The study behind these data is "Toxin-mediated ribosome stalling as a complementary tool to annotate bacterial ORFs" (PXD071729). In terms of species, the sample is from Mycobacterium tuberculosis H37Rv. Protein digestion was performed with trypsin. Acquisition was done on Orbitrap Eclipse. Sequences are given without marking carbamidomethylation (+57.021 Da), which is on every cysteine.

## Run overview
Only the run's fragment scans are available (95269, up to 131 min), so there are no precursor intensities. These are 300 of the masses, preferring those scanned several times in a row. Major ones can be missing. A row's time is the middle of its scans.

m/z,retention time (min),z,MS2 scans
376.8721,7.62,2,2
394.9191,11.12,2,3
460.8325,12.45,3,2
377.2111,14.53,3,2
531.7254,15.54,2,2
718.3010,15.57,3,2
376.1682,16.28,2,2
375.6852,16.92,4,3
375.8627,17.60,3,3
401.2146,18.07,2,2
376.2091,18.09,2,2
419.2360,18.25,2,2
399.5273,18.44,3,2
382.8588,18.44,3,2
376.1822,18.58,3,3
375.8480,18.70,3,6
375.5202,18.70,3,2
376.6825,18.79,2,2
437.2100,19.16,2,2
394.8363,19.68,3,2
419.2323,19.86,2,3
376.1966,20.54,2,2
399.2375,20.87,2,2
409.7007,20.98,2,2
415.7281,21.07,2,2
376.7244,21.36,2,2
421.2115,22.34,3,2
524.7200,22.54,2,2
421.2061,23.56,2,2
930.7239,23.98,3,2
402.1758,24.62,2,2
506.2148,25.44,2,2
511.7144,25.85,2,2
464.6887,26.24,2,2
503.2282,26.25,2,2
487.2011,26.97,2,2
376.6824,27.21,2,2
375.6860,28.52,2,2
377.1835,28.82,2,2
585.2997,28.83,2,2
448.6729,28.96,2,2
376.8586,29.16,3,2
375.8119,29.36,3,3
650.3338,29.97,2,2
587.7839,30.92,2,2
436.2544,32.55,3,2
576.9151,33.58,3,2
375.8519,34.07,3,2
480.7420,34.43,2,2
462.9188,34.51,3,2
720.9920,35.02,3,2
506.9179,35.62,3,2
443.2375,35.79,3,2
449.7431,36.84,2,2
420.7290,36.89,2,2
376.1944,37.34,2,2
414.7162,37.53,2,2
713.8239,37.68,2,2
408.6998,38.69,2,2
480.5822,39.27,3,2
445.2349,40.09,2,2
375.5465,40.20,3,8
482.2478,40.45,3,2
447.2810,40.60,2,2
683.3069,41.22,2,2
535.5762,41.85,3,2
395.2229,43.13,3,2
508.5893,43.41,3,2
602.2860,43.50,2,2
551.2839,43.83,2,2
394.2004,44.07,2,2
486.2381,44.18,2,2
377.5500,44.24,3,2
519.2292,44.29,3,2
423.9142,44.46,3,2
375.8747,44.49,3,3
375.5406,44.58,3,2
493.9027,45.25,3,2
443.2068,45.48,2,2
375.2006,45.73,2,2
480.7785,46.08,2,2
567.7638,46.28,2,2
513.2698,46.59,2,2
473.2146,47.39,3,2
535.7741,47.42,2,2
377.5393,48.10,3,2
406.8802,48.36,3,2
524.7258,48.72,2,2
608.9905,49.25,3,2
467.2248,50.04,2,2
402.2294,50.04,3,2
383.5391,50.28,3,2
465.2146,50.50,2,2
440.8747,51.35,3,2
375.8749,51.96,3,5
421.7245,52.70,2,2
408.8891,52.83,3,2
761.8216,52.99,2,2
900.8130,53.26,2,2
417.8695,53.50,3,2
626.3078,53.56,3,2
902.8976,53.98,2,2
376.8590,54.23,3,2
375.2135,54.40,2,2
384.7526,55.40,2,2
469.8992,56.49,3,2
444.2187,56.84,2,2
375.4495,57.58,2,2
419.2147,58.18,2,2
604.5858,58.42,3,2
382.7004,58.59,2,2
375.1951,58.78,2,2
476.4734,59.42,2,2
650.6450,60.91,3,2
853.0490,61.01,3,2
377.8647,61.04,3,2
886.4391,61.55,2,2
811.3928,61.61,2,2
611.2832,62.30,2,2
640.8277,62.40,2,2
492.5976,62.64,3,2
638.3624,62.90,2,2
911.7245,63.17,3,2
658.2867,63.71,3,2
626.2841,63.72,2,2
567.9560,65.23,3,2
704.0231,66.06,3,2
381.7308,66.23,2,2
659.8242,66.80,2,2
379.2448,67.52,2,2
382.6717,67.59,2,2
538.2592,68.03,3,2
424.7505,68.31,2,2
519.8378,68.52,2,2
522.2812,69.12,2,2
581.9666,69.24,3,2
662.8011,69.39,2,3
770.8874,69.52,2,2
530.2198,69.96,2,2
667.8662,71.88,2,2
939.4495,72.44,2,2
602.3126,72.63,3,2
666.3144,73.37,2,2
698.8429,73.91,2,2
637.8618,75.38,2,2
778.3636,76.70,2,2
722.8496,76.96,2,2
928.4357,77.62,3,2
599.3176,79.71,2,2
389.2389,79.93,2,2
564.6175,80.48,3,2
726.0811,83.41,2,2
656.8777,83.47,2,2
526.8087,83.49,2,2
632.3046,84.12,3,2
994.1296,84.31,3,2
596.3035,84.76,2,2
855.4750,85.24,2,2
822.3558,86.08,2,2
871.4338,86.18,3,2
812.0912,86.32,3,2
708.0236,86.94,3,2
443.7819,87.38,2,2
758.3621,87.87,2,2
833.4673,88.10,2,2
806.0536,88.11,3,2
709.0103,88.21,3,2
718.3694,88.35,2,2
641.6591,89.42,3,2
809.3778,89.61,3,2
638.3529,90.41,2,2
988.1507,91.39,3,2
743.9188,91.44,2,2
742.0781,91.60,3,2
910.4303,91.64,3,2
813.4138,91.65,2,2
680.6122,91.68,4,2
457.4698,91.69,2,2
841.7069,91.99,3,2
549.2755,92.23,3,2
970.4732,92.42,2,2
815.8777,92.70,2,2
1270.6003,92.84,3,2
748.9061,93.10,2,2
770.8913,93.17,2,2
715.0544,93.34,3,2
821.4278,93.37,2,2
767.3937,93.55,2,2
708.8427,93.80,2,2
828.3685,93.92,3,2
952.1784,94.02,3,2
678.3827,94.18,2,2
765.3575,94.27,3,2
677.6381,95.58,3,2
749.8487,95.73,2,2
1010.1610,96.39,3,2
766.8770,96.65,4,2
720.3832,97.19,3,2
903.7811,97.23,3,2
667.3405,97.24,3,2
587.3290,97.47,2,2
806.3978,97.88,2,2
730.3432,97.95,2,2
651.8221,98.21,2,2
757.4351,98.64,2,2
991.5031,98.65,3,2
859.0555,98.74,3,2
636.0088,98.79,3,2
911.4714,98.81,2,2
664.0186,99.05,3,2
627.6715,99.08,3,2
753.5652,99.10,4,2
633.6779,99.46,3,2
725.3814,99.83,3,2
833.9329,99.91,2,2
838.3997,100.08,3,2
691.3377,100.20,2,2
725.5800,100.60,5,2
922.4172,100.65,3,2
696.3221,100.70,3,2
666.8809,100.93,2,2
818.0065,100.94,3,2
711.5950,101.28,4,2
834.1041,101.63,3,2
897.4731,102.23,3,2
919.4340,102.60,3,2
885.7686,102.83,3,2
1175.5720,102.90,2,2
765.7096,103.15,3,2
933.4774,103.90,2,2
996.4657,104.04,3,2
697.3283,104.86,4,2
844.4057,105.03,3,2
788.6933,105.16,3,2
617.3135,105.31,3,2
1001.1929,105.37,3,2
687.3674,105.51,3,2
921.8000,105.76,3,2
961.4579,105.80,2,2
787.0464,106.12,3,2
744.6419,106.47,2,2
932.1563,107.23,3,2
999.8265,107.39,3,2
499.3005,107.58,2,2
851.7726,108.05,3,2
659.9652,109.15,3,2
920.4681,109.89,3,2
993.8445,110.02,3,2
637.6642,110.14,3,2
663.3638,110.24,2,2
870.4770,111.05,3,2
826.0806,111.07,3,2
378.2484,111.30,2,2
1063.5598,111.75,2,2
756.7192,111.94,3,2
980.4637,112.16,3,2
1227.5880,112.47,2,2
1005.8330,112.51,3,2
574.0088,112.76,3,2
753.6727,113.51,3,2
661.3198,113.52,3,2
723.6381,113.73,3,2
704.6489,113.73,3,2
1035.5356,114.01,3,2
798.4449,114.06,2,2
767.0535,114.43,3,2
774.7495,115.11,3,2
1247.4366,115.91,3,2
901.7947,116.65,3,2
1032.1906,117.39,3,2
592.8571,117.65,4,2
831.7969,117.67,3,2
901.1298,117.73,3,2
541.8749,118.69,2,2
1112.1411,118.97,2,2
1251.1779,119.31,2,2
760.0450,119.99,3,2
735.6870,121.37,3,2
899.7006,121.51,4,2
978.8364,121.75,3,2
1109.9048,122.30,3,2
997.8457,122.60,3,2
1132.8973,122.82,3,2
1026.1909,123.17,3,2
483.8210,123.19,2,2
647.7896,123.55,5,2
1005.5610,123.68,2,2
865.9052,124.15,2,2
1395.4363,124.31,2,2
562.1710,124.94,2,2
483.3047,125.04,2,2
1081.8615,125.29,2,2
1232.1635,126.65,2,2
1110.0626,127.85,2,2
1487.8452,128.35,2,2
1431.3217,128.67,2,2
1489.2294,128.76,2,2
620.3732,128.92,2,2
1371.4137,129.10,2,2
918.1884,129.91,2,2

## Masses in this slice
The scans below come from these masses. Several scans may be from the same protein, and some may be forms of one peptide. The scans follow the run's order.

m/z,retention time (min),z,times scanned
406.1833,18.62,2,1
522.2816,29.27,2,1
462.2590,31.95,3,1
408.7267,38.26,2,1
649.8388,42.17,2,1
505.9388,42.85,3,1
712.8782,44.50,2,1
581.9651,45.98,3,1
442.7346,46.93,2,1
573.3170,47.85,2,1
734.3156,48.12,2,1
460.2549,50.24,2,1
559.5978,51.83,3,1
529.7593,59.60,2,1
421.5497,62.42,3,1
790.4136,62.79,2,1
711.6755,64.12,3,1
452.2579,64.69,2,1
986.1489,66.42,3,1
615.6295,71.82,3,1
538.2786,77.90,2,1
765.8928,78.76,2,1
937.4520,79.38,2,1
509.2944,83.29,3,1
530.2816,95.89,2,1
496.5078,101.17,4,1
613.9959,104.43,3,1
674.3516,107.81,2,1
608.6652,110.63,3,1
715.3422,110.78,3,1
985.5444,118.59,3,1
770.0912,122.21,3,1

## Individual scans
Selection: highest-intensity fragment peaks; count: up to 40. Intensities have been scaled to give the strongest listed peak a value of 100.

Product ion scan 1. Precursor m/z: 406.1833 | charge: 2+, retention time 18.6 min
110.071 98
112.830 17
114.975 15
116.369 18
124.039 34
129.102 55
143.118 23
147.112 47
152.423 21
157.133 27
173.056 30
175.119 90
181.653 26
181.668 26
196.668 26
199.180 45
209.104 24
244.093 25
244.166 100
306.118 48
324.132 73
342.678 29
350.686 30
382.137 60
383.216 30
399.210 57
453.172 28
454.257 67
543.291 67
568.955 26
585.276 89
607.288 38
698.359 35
Possible identities:
- DEHADPK (probable, 95%)
Protein: PspA protein (pspA, P9WHP5)
Marked peaks: 244.166 y2 | 110.071 H immonium | 324.132 internal HAD | 382.137 b3 | 129.102 y1-H2O | 147.112 y1 | 453.172 b4

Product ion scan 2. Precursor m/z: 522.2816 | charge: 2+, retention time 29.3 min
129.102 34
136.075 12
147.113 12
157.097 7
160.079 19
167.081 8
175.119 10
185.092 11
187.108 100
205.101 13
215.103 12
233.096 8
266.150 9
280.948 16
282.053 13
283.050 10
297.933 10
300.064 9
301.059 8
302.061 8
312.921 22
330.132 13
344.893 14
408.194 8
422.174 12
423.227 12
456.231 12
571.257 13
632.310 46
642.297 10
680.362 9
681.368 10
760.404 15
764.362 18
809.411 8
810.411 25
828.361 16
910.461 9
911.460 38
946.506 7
Possible identities:
- PSVKPICDK (secure, 99%)
Protein: Large ribosomal subunit protein bL36 (rpmJ, P9WH89)
Marked peaks: 632.310 y5 | 129.102 y1-H2O | 760.404 y6 | 147.113 y1 | 422.174 y3 | 185.092 b2 | 266.150 b3-H2O | 167.081 b2-H2O | 946.506 y8 | 157.097 a2

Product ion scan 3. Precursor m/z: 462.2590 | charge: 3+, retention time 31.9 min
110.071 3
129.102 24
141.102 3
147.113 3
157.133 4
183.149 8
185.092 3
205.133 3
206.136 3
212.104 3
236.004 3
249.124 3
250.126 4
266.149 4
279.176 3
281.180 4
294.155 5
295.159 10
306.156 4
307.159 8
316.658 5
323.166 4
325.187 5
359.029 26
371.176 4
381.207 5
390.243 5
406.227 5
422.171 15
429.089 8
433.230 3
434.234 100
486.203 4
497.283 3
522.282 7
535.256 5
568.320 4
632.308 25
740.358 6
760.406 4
Compared with scan 2, this peptide measures about 341.21 Da heavier. The peaks in common include that scan's y1, y3, y5 and y6.
Possible identities:
- KVNPSVKPICDK (secure, 99%)
Protein: Large ribosomal subunit protein bL36 (rpmJ, P9WH89)
Marked peaks: 632.308 y5 | 129.102 y1-H2O | 422.171 y3 | 522.282 y9 2+ | 316.658 y5 2+ | 535.256 y4 | 325.187 b3-NH3 | 760.406 y6 | 147.113 y1

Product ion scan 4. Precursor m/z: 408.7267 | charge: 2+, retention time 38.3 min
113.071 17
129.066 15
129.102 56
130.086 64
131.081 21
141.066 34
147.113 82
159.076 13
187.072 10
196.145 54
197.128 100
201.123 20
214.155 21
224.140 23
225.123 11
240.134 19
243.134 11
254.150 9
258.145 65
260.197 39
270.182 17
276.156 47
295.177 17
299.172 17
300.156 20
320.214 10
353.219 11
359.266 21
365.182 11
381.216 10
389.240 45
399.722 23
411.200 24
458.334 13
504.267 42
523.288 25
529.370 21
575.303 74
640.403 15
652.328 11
Possible identities:
- QLADIEK (secure, 99%)
Protein: PspA protein (pspA, P9WHP5)
Marked peaks: 147.113 y1 | 575.303 y5 | 258.145 y2-H2O | 130.086 y1-NH3 | 129.102 y1-H2O | 276.156 y2 | 389.240 y3 | 504.267 y4 | 523.288 b5-H2O | 224.140 b2-H2O | 399.722 prec-H2O 2+ | 214.155 a2 | 300.156 internal LAD | 295.177 b3-H2O | 159.076 internal AD-CO | 243.134 internal IE | 652.328 b6-H2O | 225.123 b2-NH3 | 187.072 internal AD

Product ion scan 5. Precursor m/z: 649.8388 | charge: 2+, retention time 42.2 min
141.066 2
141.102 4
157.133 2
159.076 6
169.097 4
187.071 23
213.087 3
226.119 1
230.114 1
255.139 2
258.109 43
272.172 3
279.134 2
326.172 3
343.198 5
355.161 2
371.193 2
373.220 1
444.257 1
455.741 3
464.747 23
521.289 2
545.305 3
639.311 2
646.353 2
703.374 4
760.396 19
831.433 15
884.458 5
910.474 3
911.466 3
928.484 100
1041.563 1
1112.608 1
Possible identities:
- GEALPAGGTTATPR (secure, 99%)
Protein: PspA protein (pspA, P9WHP5)
Marked peaks: 928.484 y10 | 258.109 b3 | 187.071 b2 | 464.747 y10 2+ | 760.396 y8 | 831.433 y9 | 159.076 a2 | 343.198 a4 | 141.102 internal PA-CO | 703.374 y7 | 169.097 internal PA | 910.474 y10-H2O | 911.466 y10-NH3 | 272.172 y2 | 455.741 y10-H2O 2+ | 545.305 y5 | 646.353 y6 | 371.193 b4 | 521.289 y11 2+ | 230.114 a3 | 1041.563 y11 | 1112.608 y12 | 226.119 internal PAG | 444.257 y4 | 373.220 y3

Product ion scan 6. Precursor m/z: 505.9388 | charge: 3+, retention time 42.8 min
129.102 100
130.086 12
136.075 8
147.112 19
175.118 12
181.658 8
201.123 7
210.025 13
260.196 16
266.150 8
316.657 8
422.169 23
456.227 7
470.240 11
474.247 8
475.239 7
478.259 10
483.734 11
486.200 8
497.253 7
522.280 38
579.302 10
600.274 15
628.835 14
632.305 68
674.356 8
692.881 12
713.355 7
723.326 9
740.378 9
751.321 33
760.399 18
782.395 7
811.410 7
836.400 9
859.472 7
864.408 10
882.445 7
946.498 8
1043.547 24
Compared with scan 3, this peptide measures about 131.04 Da heavier. Recurring here: scan 3's y1, y3, y5, y5 2+, y6 and y9 2+.
Possible identities:
- MKVNPSVKPICDK (secure, 99%)
Protein: Large ribosomal subunit protein bL36 (rpmJ, P9WH89)
Marked peaks: 129.102 y1-H2O | 632.305 y5 | 522.280 y9 2+ | 1043.547 y9 | 422.169 y3 | 147.112 y1 | 760.399 y6 | 628.835 y11 2+ | 692.881 y12 2+ | 130.086 y1-NH3 | 579.302 y10 2+ | 486.200 internal PICD | 946.498 y8 | 316.657 y5 2+ | 859.472 y7 | 456.227 b4-NH3

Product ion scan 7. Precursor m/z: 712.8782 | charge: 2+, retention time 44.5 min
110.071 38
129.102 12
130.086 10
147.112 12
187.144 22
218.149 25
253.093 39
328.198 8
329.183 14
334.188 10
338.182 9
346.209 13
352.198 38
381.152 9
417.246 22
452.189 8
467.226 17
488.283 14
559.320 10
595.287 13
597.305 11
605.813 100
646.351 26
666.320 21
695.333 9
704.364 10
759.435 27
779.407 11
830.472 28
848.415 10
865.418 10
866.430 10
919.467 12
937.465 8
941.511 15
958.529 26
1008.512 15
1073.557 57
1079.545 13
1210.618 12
Possible identities:
- TLHDQALSAAAQAK (secure, 99%)
Protein: PspA protein (pspA, P9WHP5)
Marked peaks: 605.813 y12 2+ | 1073.557 y11 | 253.093 internal HD | 110.071 H immonium | 352.198 b3 | 830.472 y9 | 759.435 y8 | 646.351 y7 | 958.529 y10 | 218.149 y2 | 187.144 a2 | 417.246 y4 | 666.320 b6 | 467.226 b4 | 1008.512 b10 | 941.511 y10-NH3 | 329.183 y3-NH3 | 488.283 y5 | 595.287 b5 | 1079.545 b11 | 346.209 y3 | 147.112 y1 | 919.467 b9-H2O | 129.102 y1-H2O | 1210.618 y12 | 597.305 y12-NH3 2+ | 779.407 b7 | 130.086 y1-NH3 | 866.430 b8 | 334.188 b3-H2O | 704.364 prec-NH3 2+ | 559.320 y6 | 381.152 internal HDQ | 937.465 b9 | 452.189 internal HDQA | 328.198 y3-H2O

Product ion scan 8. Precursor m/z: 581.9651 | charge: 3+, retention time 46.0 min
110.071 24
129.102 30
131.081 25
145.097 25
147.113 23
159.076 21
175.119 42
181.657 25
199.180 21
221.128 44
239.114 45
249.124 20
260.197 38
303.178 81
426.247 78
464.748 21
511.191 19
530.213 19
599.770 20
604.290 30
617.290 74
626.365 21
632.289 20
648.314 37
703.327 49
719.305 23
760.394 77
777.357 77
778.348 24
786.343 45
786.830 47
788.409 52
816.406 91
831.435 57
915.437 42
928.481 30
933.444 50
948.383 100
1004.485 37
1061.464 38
Compared with scan 5, this peptide measures about 445.21 Da heavier. Shared peaks include that scan's y8, y9, y10 and y10 2+. Moved by the same mass: scan 5's b2 to 632.289 (b6 here), b3 to 703.327 (b7 here), b4 to 816.406 (b8 here).
Possible identities:
- ASMRGEALPAGGTTATPR (probable, 90%)
Protein: PspA protein (pspA, P9WHP5)
Marked peaks: 816.406 b8 | 426.247 y4-H2O | 760.394 y8 | 831.435 y9 | 788.409 a8 | 703.327 b7 | 175.119 y1 | 604.290 a6 | 928.481 y10 | 131.081 a2 | 464.748 y10 2+ | 159.076 b2 | 632.289 b6

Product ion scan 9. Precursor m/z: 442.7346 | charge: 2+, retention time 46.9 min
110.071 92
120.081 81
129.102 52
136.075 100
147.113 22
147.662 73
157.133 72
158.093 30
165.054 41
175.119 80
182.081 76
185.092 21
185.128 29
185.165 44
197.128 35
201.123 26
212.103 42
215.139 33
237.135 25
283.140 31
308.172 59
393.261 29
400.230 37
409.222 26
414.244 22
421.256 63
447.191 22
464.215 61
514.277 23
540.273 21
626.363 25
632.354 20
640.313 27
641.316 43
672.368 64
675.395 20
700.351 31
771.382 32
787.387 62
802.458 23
Possible identities:
- LAVHPNAY (secure, 98%)
Protein: Probable GTPase Rv1496 (Rv1496, P9WPZ1)
Marked peaks: 136.075 Y immonium | 110.071 H immonium | 182.081 y1 | 157.133 a2 | 421.256 b4 | 464.215 y4 | 308.172 b6-NH3 2+ | 771.382 y7 | 283.140 internal PNA | 700.351 y6 | 393.261 a4 | 185.128 b2 | 447.191 y4-NH3 | 632.354 b6

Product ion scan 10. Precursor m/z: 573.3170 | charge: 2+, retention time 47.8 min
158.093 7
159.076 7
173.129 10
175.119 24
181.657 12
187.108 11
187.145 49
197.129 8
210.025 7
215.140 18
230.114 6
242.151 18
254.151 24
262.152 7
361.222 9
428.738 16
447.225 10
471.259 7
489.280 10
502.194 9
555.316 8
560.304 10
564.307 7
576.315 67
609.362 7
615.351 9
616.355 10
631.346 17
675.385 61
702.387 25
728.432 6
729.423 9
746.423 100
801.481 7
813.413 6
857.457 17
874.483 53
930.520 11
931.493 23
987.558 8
Possible identities:
- ASLQAVSQVSR (secure, 99%)
Protein: Sulfur carrier protein FdhD (fdhD, P9WNF1)
Marked peaks: 746.423 y7 | 576.315 y5 | 675.385 y6 | 874.483 y8 | 175.119 y1 | 254.151 b3-H2O | 242.151 internal LQ | 857.457 y8-NH3 | 428.738 y8-H2O 2+ | 187.108 internal VS | 489.280 y4 | 361.222 y3 | 987.558 y9 | 262.152 y2 | 471.259 b5 | 564.307 prec-H2O 2+ | 158.093 y1-NH3 | 159.076 b2

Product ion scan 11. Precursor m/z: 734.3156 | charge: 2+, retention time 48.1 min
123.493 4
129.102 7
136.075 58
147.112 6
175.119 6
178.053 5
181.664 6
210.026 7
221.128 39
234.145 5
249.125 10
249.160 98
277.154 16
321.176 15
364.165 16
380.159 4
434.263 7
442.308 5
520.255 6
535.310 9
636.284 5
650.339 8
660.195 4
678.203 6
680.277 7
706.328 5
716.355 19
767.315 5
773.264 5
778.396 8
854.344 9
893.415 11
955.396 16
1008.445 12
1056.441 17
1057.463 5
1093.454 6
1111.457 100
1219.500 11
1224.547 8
Possible identities:
- TFYTTSSCGVCGK (secure, 99%)
Protein: Sulfur carrier protein FdhD (fdhD, P9WNF1)
Marked peaks: 136.075 Y immonium | 221.128 a2 | 1056.441 y10 | 364.165 y3 | 955.396 y9 | 1219.500 y11 | 249.125 b2 | 854.344 y8 | 680.277 y6 | 129.102 y1-H2O | 520.255 y5 | 147.112 y1 | 767.315 y7

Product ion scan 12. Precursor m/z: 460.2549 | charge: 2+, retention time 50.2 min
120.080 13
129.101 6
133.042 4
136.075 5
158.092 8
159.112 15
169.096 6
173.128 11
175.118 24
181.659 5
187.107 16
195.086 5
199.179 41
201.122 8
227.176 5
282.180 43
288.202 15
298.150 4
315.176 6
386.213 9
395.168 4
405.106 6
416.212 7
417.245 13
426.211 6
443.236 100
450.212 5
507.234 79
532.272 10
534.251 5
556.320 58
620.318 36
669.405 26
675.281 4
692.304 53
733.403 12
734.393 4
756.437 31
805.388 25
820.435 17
Possible identities:
- VSLIGAGM[Oxidation]R (secure, 99%)
Protein: Aspartokinase (ask, P9WPX3)
Marked peaks: 443.236 y5-CH4SO | 507.234 y5 | 556.320 y6-CH4SO | 282.180 b3-H2O | 620.318 y6 | 756.437 y8-CH4SO | 669.405 y7-CH4SO | 175.118 y1 | 820.435 y8 | 187.107 b2 | 159.112 a2 | 733.403 y7 | 386.213 y4-CH4SO | 158.092 y1-NH3 | 315.176 y3-CH4SO | 169.096 b2-H2O | 450.212 y4
Probable second peptide in the scan: ILCDEIR/2 at m/z 459.74, with 227.176 b2 | 288.202 y2 | 417.245 y3 | 532.272 y4 | 692.304 y5 | 805.388 y6

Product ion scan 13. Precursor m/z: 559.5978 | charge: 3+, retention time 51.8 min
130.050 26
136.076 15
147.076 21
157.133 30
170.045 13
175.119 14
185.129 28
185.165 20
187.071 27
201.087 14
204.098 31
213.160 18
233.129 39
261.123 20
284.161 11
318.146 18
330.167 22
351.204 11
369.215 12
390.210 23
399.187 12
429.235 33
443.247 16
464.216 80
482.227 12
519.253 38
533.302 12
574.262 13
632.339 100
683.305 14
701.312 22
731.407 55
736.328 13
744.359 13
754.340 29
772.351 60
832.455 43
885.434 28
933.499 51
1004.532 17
Possible identities:
- PATETSGGAIAEQPYGQ (probable, 90%)
Protein: PspA protein (pspA, P9WHP5)
Marked peaks: 464.216 y4 | 772.351 b9 | 204.098 y2 | 754.340 b9-H2O | 885.434 b10 | 187.071 y2-NH3 | 130.050 y1-NH3 | 701.312 b8 | 147.076 y1 | 318.146 internal PYG | 136.076 Y immonium | 683.305 b8-H2O | 744.359 a9 | 399.187 b4 | 482.227 b5-H2O

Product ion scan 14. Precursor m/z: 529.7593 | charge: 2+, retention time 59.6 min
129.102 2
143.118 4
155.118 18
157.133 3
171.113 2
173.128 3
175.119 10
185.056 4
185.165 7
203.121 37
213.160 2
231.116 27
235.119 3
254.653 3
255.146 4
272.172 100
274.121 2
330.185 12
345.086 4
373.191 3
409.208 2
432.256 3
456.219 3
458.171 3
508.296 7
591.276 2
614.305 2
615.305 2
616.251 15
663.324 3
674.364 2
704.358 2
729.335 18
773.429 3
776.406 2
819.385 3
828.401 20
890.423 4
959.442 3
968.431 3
Possible identities:
- VMVICSD[Dehydrated]PR (uncertain, 55%)
- VMVICS[Dehydrated]DPR (outside chance, 35%)
The site of the modification is ambiguous.
Protein: Large ribosomal subunit protein bL36 (rpmJ, P9WH89)
Marked peaks, assuming the first: 272.172 y2 | 203.121 a2 | 231.116 b2 | 828.401 y7 | 729.335 y6 | 616.251 y5 | 330.185 b3 | 175.119 y1 | 185.165 internal VI-CO | 255.146 y2-NH3 | 185.056 internal SD[Dehydrated] | 345.086 internal CSD[Dehydrated] | 458.171 internal ICSD[Dehydrated] | 456.219 y4 | 373.191 internal VIC | 959.442 y8 | 213.160 internal VI | 274.121 internal IC

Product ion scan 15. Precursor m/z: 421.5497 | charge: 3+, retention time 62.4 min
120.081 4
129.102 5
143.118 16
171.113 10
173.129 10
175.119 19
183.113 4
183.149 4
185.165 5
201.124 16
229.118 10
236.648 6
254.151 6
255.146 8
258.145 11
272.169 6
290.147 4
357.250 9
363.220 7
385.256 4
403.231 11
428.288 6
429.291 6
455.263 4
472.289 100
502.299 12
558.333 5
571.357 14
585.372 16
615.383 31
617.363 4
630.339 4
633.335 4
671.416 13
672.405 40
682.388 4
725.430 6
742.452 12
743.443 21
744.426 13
Possible identities: no reliable match

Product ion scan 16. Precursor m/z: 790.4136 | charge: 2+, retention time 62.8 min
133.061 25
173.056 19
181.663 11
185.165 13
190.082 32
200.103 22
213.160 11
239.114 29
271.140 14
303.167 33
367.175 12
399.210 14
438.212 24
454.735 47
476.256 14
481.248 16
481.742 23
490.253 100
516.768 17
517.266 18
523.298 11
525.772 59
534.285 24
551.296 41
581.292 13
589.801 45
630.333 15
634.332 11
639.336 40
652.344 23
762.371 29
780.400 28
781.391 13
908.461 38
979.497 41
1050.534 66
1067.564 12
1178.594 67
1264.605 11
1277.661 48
Possible identities:
- THQALTQQAAQVIGN (secure, 99%)
Protein: PspA protein (pspA, P9WHP5)
Marked peaks: 490.253 b9 2+ | 1178.594 b11 | 1050.534 b10 | 525.772 b10 2+ | 1277.661 b12 | 454.735 b8 2+ | 589.801 b11 2+ | 551.296 b5 | 979.497 b9 | 639.336 b12 2+ | 908.461 b8 | 303.167 y3 | 190.082 y2 | 239.114 b2 | 780.400 b7 | 133.061 y1 | 438.212 b4 | 652.344 b6 | 481.742 b9-NH3 2+ | 200.103 internal QA | 173.056 y2-NH3 | 517.266 b10-H2O 2+ iso1 | 516.768 b10-H2O 2+ | 481.248 b9-H2O 2+ | 630.333 b12-H2O 2+ | 271.140 internal QAA | 185.165 internal VI-CO | 581.292 b11-NH3 2+ | 367.175 b3 | 634.332 b6-H2O | 213.160 internal VI | 523.298 a5

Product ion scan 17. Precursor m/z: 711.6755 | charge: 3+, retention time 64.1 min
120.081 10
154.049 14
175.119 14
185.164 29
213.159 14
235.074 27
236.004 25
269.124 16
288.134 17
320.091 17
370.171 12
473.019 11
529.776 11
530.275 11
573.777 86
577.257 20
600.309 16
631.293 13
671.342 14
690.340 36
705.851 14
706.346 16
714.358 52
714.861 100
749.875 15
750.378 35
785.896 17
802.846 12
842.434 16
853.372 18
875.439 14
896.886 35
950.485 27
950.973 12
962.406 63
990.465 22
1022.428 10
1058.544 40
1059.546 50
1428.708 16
Possible identities:
- SM[Oxidation]SELAAPGNTPSLDEVRDK (uncertain, 60%)
- other (uncertain, 40%)
Protein: PspA protein (pspA, P9WHP5), if the peptide is right
Marked peaks: 714.358 y13 2+ | 1059.546 y9 iso1 | 1058.544 y9 | 690.340 prec-CH4SO 3+ | 235.074 b2 | 706.346 y13-NH3 2+ iso1 | 749.875 y14 2+ | 705.851 y13-NH3 2+ | 530.275 y9 2+ iso1 | 529.776 y9 2+

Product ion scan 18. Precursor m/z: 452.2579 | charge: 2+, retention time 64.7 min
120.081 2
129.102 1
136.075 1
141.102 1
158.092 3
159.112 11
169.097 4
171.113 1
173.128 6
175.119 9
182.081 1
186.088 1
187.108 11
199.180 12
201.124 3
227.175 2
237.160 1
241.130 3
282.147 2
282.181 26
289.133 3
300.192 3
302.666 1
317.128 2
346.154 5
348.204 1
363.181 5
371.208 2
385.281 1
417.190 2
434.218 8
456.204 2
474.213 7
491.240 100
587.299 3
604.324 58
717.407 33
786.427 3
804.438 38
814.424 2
Against scan 12, this peptide measures about 15.99 Da lighter. Recurring here: that scan's b2 and y1. Moved by the same mass: scan 12's y4 to 434.218, y5 to 491.240, y6 to 604.324, y7 to 717.407, y8 to 804.438.
Possible identities:
- VSLIGAGMR (secure, 99%)
Protein: Aspartokinase (ask, P9WPX3)
Marked peaks: 491.240 y5 | 604.324 y6 | 804.438 y8 | 717.407 y7 | 282.181 b3-H2O | 199.180 internal LI-CO | 187.108 b2 | 159.112 a2 | 175.119 y1 | 434.218 y4 | 474.213 y5-NH3 | 173.128 internal SL-CO | 346.154 y3-NH3 | 363.181 y3 | 169.097 b2-H2O | 786.427 y8-H2O | 201.124 internal SL | 289.133 y2-NH3 | 587.299 y6-NH3 | 158.092 y1-NH3 | 300.192 b3 | 227.175 internal LI | 317.128 internal GAGM | 417.190 y4-NH3 | 171.113 internal IG | 302.666 y6 2+ | 186.088 internal GAG

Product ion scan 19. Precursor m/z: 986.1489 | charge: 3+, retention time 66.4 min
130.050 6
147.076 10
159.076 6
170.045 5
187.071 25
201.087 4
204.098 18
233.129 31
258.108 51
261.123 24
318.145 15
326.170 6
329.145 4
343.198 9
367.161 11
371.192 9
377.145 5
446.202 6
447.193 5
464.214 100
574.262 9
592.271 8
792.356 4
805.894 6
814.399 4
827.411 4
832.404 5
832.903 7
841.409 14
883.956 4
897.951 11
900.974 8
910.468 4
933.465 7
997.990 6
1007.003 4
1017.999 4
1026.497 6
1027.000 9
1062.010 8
Relative to scan 13, this peptide measures about 1279.65 Da heavier. Recurring here: that scan's y1, y2 and y4.
Possible identities:
- GEALPAGGTTATPRPATETSGGAIAEQPYGQ (probable, 90%)
Protein: PspA protein (pspA, P9WHP5)
Marked peaks: 464.214 y4 | 258.108 b3 | 233.129 internal PY-CO | 187.071 b2 | 261.123 internal PY | 204.098 y2 | 318.145 internal PYG | 367.161 y3 | 147.076 y1 | 1027.000 b23 2+ iso1 | 371.192 b4 | 343.198 a4 | 592.271 y5 | 130.050 y1-NH3 | 1026.497 b23 2+ | 446.202 y4-H2O | 159.076 a2 | 329.145 internal AEQ | 201.087 internal EA | 792.356 y7

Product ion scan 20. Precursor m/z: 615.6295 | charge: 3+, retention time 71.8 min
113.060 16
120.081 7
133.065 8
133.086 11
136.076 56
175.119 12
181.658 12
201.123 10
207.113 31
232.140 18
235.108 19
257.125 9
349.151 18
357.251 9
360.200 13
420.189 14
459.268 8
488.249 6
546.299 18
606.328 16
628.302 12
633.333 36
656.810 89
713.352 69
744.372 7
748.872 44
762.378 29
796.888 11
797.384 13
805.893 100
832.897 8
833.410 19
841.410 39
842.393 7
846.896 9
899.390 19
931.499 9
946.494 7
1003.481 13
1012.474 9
Possible identities:
- YANAIGSAELAESSVQGR + a sodium ion in place of a proton (+21.982 Da) (site open) (probable, 90%)
Protein: PspA protein (pspA, P9WHP5)
Marked peaks: 805.893 y16 2+ | 656.810 y13 2+ | 713.352 y14 2+ | 136.076 Y immonium | 748.872 y15 2+ | 841.410 y17 2+ | 633.333 y6 | 207.113 a2 | 762.378 y7 | 235.108 b2 | 899.390 b9 | 833.410 y8 | 232.140 y2 | 546.299 y5 | 349.151 b3 | 420.189 b4 | 360.200 y3 | 797.384 y16-NH3 2+ | 628.302 y12 2+ | 175.119 y1 | 796.888 y16-H2O 2+ | 257.125 internal ANA | 1012.474 b10 | 459.268 y4 | 832.897 y17-NH3 2+ | 744.372 y7-H2O | 946.494 y9

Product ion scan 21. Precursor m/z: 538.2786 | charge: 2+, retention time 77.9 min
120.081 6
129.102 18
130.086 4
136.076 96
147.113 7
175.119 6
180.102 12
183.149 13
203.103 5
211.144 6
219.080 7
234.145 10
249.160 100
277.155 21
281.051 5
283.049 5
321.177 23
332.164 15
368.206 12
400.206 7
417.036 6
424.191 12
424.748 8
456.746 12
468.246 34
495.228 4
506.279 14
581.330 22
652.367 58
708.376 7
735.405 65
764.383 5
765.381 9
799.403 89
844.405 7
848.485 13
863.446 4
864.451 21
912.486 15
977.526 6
Possible identities:
- YLM[Oxidation]ALFSSK (secure, 99%)
Protein: PspA protein (pspA, P9WHP5)
Marked peaks: 249.160 a2 | 136.076 Y immonium | 799.403 y7 | 735.405 y7-CH4SO | 652.367 y6 | 468.246 y4 | 321.177 y3 | 581.330 y5 | 277.155 b2 | 129.102 y1-H2O | 332.164 internal LM[Oxidation]A | 912.486 y8 | 506.279 prec-CH4SO 2+ | 848.485 y8-CH4SO | 368.206 y7-CH4SO 2+ | 424.191 b3 | 456.746 y8 2+ | 234.145 y2 | 424.748 y8-CH4SO 2+ | 147.113 y1 | 219.080 internal M[Oxidation]A | 400.206 y7 2+ | 120.081 F immonium | 130.086 y1-NH3 | 495.228 b4

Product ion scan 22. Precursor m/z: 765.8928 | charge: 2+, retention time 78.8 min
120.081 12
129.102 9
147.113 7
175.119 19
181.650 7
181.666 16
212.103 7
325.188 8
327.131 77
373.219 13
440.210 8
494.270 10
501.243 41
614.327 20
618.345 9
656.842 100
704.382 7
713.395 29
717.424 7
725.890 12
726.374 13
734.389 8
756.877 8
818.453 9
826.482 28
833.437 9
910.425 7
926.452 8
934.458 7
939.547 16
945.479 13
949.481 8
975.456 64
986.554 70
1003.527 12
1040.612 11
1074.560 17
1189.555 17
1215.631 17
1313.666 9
Possible identities:
- FAPGGDPATVAADTLK (probable, 90%)
Protein: Sulfur carrier protein FdhD (fdhD, P9WNF1)
Marked peaks: 656.842 y14 2+ | 327.131 internal PGGD | 986.554 y10 | 1215.631 y13 | 120.081 F immonium | 129.102 y1-H2O | 818.453 y8 | 618.345 y6 | 756.877 prec-H2O 2+ | 212.103 internal PGG | 717.424 y7 | 147.113 y1
Probable second peptide in the scan: ESCDTLIVIPNDR/2 at m/z 766.38, with 175.119 y1 | 501.243 y4 | 614.327 y5 | 713.395 y6 | 826.482 y7 | 1040.612 y9

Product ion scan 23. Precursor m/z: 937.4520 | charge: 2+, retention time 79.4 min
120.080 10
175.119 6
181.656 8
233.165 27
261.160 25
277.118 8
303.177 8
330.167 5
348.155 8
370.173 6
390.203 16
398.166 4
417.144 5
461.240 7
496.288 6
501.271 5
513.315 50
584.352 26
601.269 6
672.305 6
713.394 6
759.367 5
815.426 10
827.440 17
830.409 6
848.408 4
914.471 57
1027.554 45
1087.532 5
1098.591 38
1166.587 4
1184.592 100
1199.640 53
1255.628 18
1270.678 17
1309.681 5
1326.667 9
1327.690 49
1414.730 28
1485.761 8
Possible identities:
- SMSELAAPGNTPSLDEVR (probable, 90%)
Protein: PspA protein (pspA, P9WHP5)
Marked peaks: 1184.592 y11 | 1255.628 y12 | 815.426 y7 | 1326.667 y13 | 370.173 internal PGNT | 175.119 y1 | 601.269 b6-H2O | 672.305 b7-H2O | 417.144 b4-H2O | 1087.532 y10 | 330.167 internal SEL | 1166.587 y11-H2O
Probable second peptide in the scan: LFEASGATALSNEAPIQR/2 at m/z 937.98, with 261.160 b2 | 303.177 y2 | 390.203 b3 | 461.240 b4 | 513.315 y4 | 584.352 y5 | 713.394 y6 | 827.440 y7 | 914.471 y8 | 1027.554 y9 | 1098.591 y10 | 1199.640 y11 | 1270.678 y12 | 1327.690 y13 | 1414.730 y14 | 1485.761 y15

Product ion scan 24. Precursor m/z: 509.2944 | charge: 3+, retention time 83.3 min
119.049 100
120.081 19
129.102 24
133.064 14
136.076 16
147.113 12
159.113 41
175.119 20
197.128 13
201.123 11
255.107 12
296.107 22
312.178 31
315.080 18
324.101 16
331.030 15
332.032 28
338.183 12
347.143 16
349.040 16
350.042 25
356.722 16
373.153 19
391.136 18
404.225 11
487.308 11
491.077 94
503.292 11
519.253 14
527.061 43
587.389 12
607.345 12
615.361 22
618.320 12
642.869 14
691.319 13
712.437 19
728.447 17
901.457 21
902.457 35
Possible identities:
- QLADIEKLQVNVR (probable, 90%)
Protein: PspA protein (pspA, P9WHP5)
Marked peaks: 615.361 y5 | 175.119 y1 | 728.447 y6 | 642.869 y11 2+ | 607.345 y10 2+ | 487.308 y4 | 503.292 prec-H2O 3+

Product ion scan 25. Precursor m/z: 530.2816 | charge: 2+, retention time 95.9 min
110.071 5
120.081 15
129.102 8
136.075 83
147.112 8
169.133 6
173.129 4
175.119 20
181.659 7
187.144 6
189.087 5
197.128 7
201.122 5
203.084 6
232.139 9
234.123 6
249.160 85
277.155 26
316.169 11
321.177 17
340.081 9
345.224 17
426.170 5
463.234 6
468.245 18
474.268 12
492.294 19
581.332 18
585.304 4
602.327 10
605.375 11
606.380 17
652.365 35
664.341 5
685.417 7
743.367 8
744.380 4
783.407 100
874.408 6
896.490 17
Compared with scan 21, the neutral mass is about 15.99 Da lighter. Shared peaks include scan 21's b2, y1, y3, y4, y5 and y6. Shifted by that mass: scan 21's y7 to 783.407, y8 to 896.490.
Possible identities:
- YLMALFSSK (secure, 99%)
Protein: PspA protein (pspA, P9WHP5)
Marked peaks: 783.407 y7 | 249.160 a2 | 136.075 Y immonium | 652.365 y6 | 277.155 b2 | 581.332 y5 | 468.245 y4 | 896.490 y8 | 321.177 y3 | 120.081 F immonium | 316.169 internal LMA | 129.102 y1-H2O | 147.112 y1 | 203.084 internal MA | 463.234 internal MALF

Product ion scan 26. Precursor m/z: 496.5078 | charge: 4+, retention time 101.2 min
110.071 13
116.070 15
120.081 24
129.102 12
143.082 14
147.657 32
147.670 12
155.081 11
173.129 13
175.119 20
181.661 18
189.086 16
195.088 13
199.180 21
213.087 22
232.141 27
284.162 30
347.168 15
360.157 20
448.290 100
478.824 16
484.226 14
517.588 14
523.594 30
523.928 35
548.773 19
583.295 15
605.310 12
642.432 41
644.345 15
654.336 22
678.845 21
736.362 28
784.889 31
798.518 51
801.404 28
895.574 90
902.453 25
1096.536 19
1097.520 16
Possible identities:
- STIIPDFIGHTFAVHDGR (secure, 99%)
Protein: Small ribosomal subunit protein uS19 (rpsS, P9WH45)
Marked peaks: 523.928 y14 3+ iso1 | 784.889 y14 2+ | 523.594 y14 3+ | 284.162 b3-H2O | 801.404 y7 | 736.362 y13 2+ | 232.141 y2 | 902.453 y8 | 120.081 F immonium | 213.087 internal PD | 654.336 y6 | 678.845 y12 2+ | 175.119 y1 | 360.157 internal PDF | 548.773 y10 2+ | 1096.536 y10 | 189.086 b2 | 347.168 y3 | 583.295 y5 | 484.226 y4 | 195.088 internal GH | 110.071 H immonium | 605.310 y11 2+

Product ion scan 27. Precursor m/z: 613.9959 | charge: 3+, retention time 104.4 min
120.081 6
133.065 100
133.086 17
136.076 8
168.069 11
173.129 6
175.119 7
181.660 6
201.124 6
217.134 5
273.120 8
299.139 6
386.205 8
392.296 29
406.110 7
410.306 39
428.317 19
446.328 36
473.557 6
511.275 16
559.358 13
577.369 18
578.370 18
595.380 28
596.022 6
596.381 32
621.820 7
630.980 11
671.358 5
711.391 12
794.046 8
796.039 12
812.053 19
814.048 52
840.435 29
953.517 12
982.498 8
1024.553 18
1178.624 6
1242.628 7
Possible identities:
- ISNALVAM[Oxidation]AIESLGAHAR (secure, 99%)
Protein: Aspartokinase (ask, P9WPX3)
Marked peaks: 840.435 y8 | 1024.553 y10 | 511.275 y5 | 711.391 y7 | 953.517 y9 | 386.205 b4 | 1242.628 y12 | 621.820 y12 2+ | 175.119 y1 | 173.129 a2 | 1178.624 y12-CH4SO | 201.124 b2 | 671.358 y13 2+

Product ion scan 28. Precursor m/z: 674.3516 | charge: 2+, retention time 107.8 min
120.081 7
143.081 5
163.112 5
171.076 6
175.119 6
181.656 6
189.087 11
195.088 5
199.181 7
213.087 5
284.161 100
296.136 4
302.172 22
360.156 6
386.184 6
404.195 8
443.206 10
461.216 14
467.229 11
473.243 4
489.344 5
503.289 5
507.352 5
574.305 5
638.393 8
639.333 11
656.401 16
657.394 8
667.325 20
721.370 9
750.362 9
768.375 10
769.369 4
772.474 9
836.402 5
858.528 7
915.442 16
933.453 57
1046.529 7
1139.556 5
Compared with scan 26, this peptide measures about 635.31 Da lighter. Shared peaks include that scan's b2. Shifted by that mass, divided by the ion's charge: scan 26's y10 to 461.216 (y4 here), y14 2+ to 467.229 (y8 2+ here).
Possible identities:
- STIIPDFIGHTF (secure, 99%)
Protein: Small ribosomal subunit protein uS19 (rpsS, P9WH45)
Marked peaks: 284.161 b3-H2O | 933.453 y8 | 302.172 b3 | 667.325 internal PDFIGH | 915.442 y8-H2O | 461.216 y4 | 189.087 b2 | 467.229 y8 2+ | 443.206 y4-H2O | 721.370 y6 | 404.195 y3 | 120.081 F immonium | 1046.529 y9 | 386.184 y3-H2O | 360.156 internal PDF | 171.076 b2-H2O | 836.402 y7 | 213.087 internal PD | 195.088 internal GH | 574.305 y5 | 296.136 internal GHT | 473.243 internal IPDF

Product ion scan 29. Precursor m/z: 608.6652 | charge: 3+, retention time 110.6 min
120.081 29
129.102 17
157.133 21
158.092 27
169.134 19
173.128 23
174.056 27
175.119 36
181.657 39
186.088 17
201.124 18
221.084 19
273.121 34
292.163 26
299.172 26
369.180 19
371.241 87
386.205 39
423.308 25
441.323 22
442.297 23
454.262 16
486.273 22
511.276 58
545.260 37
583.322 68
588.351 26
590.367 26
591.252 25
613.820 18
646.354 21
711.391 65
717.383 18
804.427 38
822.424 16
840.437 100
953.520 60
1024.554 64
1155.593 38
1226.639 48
Compared with scan 27, this peptide measures about 15.99 Da lighter. Recurring here: that scan's b2, b4, y1, y5, y7, y8, y9 and y10. Moved by the same mass, divided by the ion's charge: scan 27's y12 to 1226.639, y12 2+ to 613.820.
Possible identities:
- ISNALVAMAIESLGAHAR (secure, 99%)
Protein: Aspartokinase (ask, P9WPX3)
Marked peaks: 840.437 y8 | 711.391 y7 | 1024.554 y10 | 953.520 y9 | 511.276 y5 | 1226.639 y12 | 386.205 b4 | 1155.593 y11 | 175.119 y1 | 273.121 internal SNA | 158.092 y1-NH3 | 299.172 internal NAL | 173.128 a2 | 369.180 b4-NH3 | 613.820 y12 2+ | 201.124 b2 | 186.088 internal NA | 822.424 y8-H2O

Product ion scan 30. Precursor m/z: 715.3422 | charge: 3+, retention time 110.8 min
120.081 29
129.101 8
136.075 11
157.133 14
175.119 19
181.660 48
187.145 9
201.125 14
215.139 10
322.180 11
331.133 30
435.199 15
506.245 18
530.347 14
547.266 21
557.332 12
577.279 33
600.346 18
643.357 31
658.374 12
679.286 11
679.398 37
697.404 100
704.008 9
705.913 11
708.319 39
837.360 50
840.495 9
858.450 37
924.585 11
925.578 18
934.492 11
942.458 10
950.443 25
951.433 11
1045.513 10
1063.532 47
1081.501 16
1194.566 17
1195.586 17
Possible identities:
- KLDTVTFEEMLEMAACGAK (secure, 99%)
Protein: Aspartokinase (ask, P9WPX3)
Marked peaks: 837.360 y8 | 1063.532 b9 | 708.319 y7 | 577.279 y6 | 120.081 F immonium | 950.443 y9 | 506.245 y5 | 1194.566 b10 | 1081.501 y10 | 435.199 y4 | 201.125 y2-NH3 | 658.374 b6 | 557.332 b5 | 934.492 b8 | 1045.513 b9-H2O | 129.101 y1-H2O

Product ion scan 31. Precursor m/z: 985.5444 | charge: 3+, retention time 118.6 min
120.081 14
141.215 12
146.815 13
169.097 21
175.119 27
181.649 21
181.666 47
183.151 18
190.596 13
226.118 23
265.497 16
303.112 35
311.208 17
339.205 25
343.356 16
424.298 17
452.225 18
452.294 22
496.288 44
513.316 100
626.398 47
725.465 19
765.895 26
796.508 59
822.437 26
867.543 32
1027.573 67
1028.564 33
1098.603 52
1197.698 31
Possible identities: unknown

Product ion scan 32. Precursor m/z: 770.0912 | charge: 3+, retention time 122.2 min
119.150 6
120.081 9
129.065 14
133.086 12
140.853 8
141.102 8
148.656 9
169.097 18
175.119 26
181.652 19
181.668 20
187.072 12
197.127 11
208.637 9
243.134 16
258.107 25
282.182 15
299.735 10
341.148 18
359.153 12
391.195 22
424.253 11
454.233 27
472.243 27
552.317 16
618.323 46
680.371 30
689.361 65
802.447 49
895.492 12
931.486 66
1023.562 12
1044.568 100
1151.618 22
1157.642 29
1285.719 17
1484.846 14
Possible identities:
- AGELTPALAAQQILEIANLTDR (probable, 95%)
Protein: Probable GTPase Rv1496 (Rv1496, P9WPZ1)
Marked peaks: 1044.568 y9 | 931.486 y8 | 689.361 y6 | 802.447 y7 | 618.323 y5 | 1157.642 y10 | 454.233 b5-H2O | 472.243 b5 | 175.119 y1 | 258.107 b3 | 1151.618 b12 | 391.195 y3 | 169.097 internal PA | 1285.719 y11 | 552.317 internal PALAAQ | 243.134 internal EL | 282.182 internal PAL | 129.065 b2 | 895.492 b10 | 187.072 internal GE | 1023.562 b11 | 141.102 internal PA-CO

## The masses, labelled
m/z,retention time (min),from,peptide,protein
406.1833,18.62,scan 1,DEHADPK,pspA
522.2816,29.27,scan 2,PSVKPICDK,rpmJ
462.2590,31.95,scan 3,KVNPSVKPICDK,rpmJ
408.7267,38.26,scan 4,QLADIEK,pspA
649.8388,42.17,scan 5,GEALPAGGTTATPR,pspA
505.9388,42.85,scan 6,MKVNPSVKPICDK,rpmJ
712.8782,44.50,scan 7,TLHDQALSAAAQAK,pspA
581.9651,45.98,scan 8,ASMRGEALPAGGTTATPR,pspA
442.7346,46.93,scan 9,LAVHPNAY,Rv1496
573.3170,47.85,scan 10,ASLQAVSQVSR,fdhD
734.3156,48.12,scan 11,TFYTTSSCGVCGK,fdhD
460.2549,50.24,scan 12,VSLIGAGM[Oxidation]R,ask
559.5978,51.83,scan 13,PATETSGGAIAEQPYGQ,pspA
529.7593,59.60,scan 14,VMVICSD[Dehydrated]PR (site uncertain),rpmJ
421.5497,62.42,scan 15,no label,-
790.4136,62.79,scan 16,THQALTQQAAQVIGN,pspA
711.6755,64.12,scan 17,SM[Oxidation]SELAAPGNTPSLDEVRDK (uncertain),"pspA, if the peptide is right"
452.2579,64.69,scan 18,VSLIGAGMR,ask
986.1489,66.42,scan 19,GEALPAGGTTATPRPATETSGGAIAEQPYGQ,pspA
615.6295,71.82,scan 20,"YANAIGSAELAESSVQGR plus a sodium ion in place of a proton (+21.982 Da), site not determined",pspA
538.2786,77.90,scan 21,YLM[Oxidation]ALFSSK,pspA
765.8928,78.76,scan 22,FAPGGDPATVAADTLK,fdhD
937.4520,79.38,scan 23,SMSELAAPGNTPSLDEVR,pspA
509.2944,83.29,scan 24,QLADIEKLQVNVR,pspA
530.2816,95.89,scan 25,YLMALFSSK,pspA
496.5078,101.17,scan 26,STIIPDFIGHTFAVHDGR,rpsS
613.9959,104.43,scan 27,ISNALVAM[Oxidation]AIESLGAHAR,ask
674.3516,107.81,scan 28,STIIPDFIGHTF,rpsS
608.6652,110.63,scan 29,ISNALVAMAIESLGAHAR,ask
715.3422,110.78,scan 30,KLDTVTFEEMLEMAACGAK,ask
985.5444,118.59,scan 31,no label,-
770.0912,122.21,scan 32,AGELTPALAAQQILEIANLTDR,Rv1496

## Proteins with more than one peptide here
- Scans 1, 4, 5, 7, 8, 13, 16, 19, 20, 21, 23, 24 and 25: 12 peptides of PspA protein (pspA, P9WHP5). These scans cover residues 11-19, 21-27, 40-54, 65-77, 121-134, 173-190, 197-214 and 236-270 of its 270 residues. Scan 17 may belong here too.
- Scans 2, 3, 6 and 14: 4 peptides of Large ribosomal subunit protein bL36 (rpmJ, P9WH89). These scans cover residues 1-13 and 23-31 of its 37 residues.
- Scans 9 and 32: 2 peptides of Probable GTPase Rv1496 (Rv1496, P9WPZ1). These scans cover residues 117-124 and 315-336 of its 336 residues.
- Scans 10, 11 and 22: 3 peptides of Sulfur carrier protein FdhD (fdhD, P9WNF1). These scans cover residues 111-150 of its 276 residues.
- Scans 12, 18, 27, 29 and 30: 3 peptides of Aspartokinase (ask, P9WPX3). These scans cover residues 76-93, 192-210 and 347-355 of its 421 residues.
- Scans 26 and 28: 2 peptides of Small ribosomal subunit protein uS19 (rpsS, P9WH45). These scans cover residues 38-55 of its 93 residues.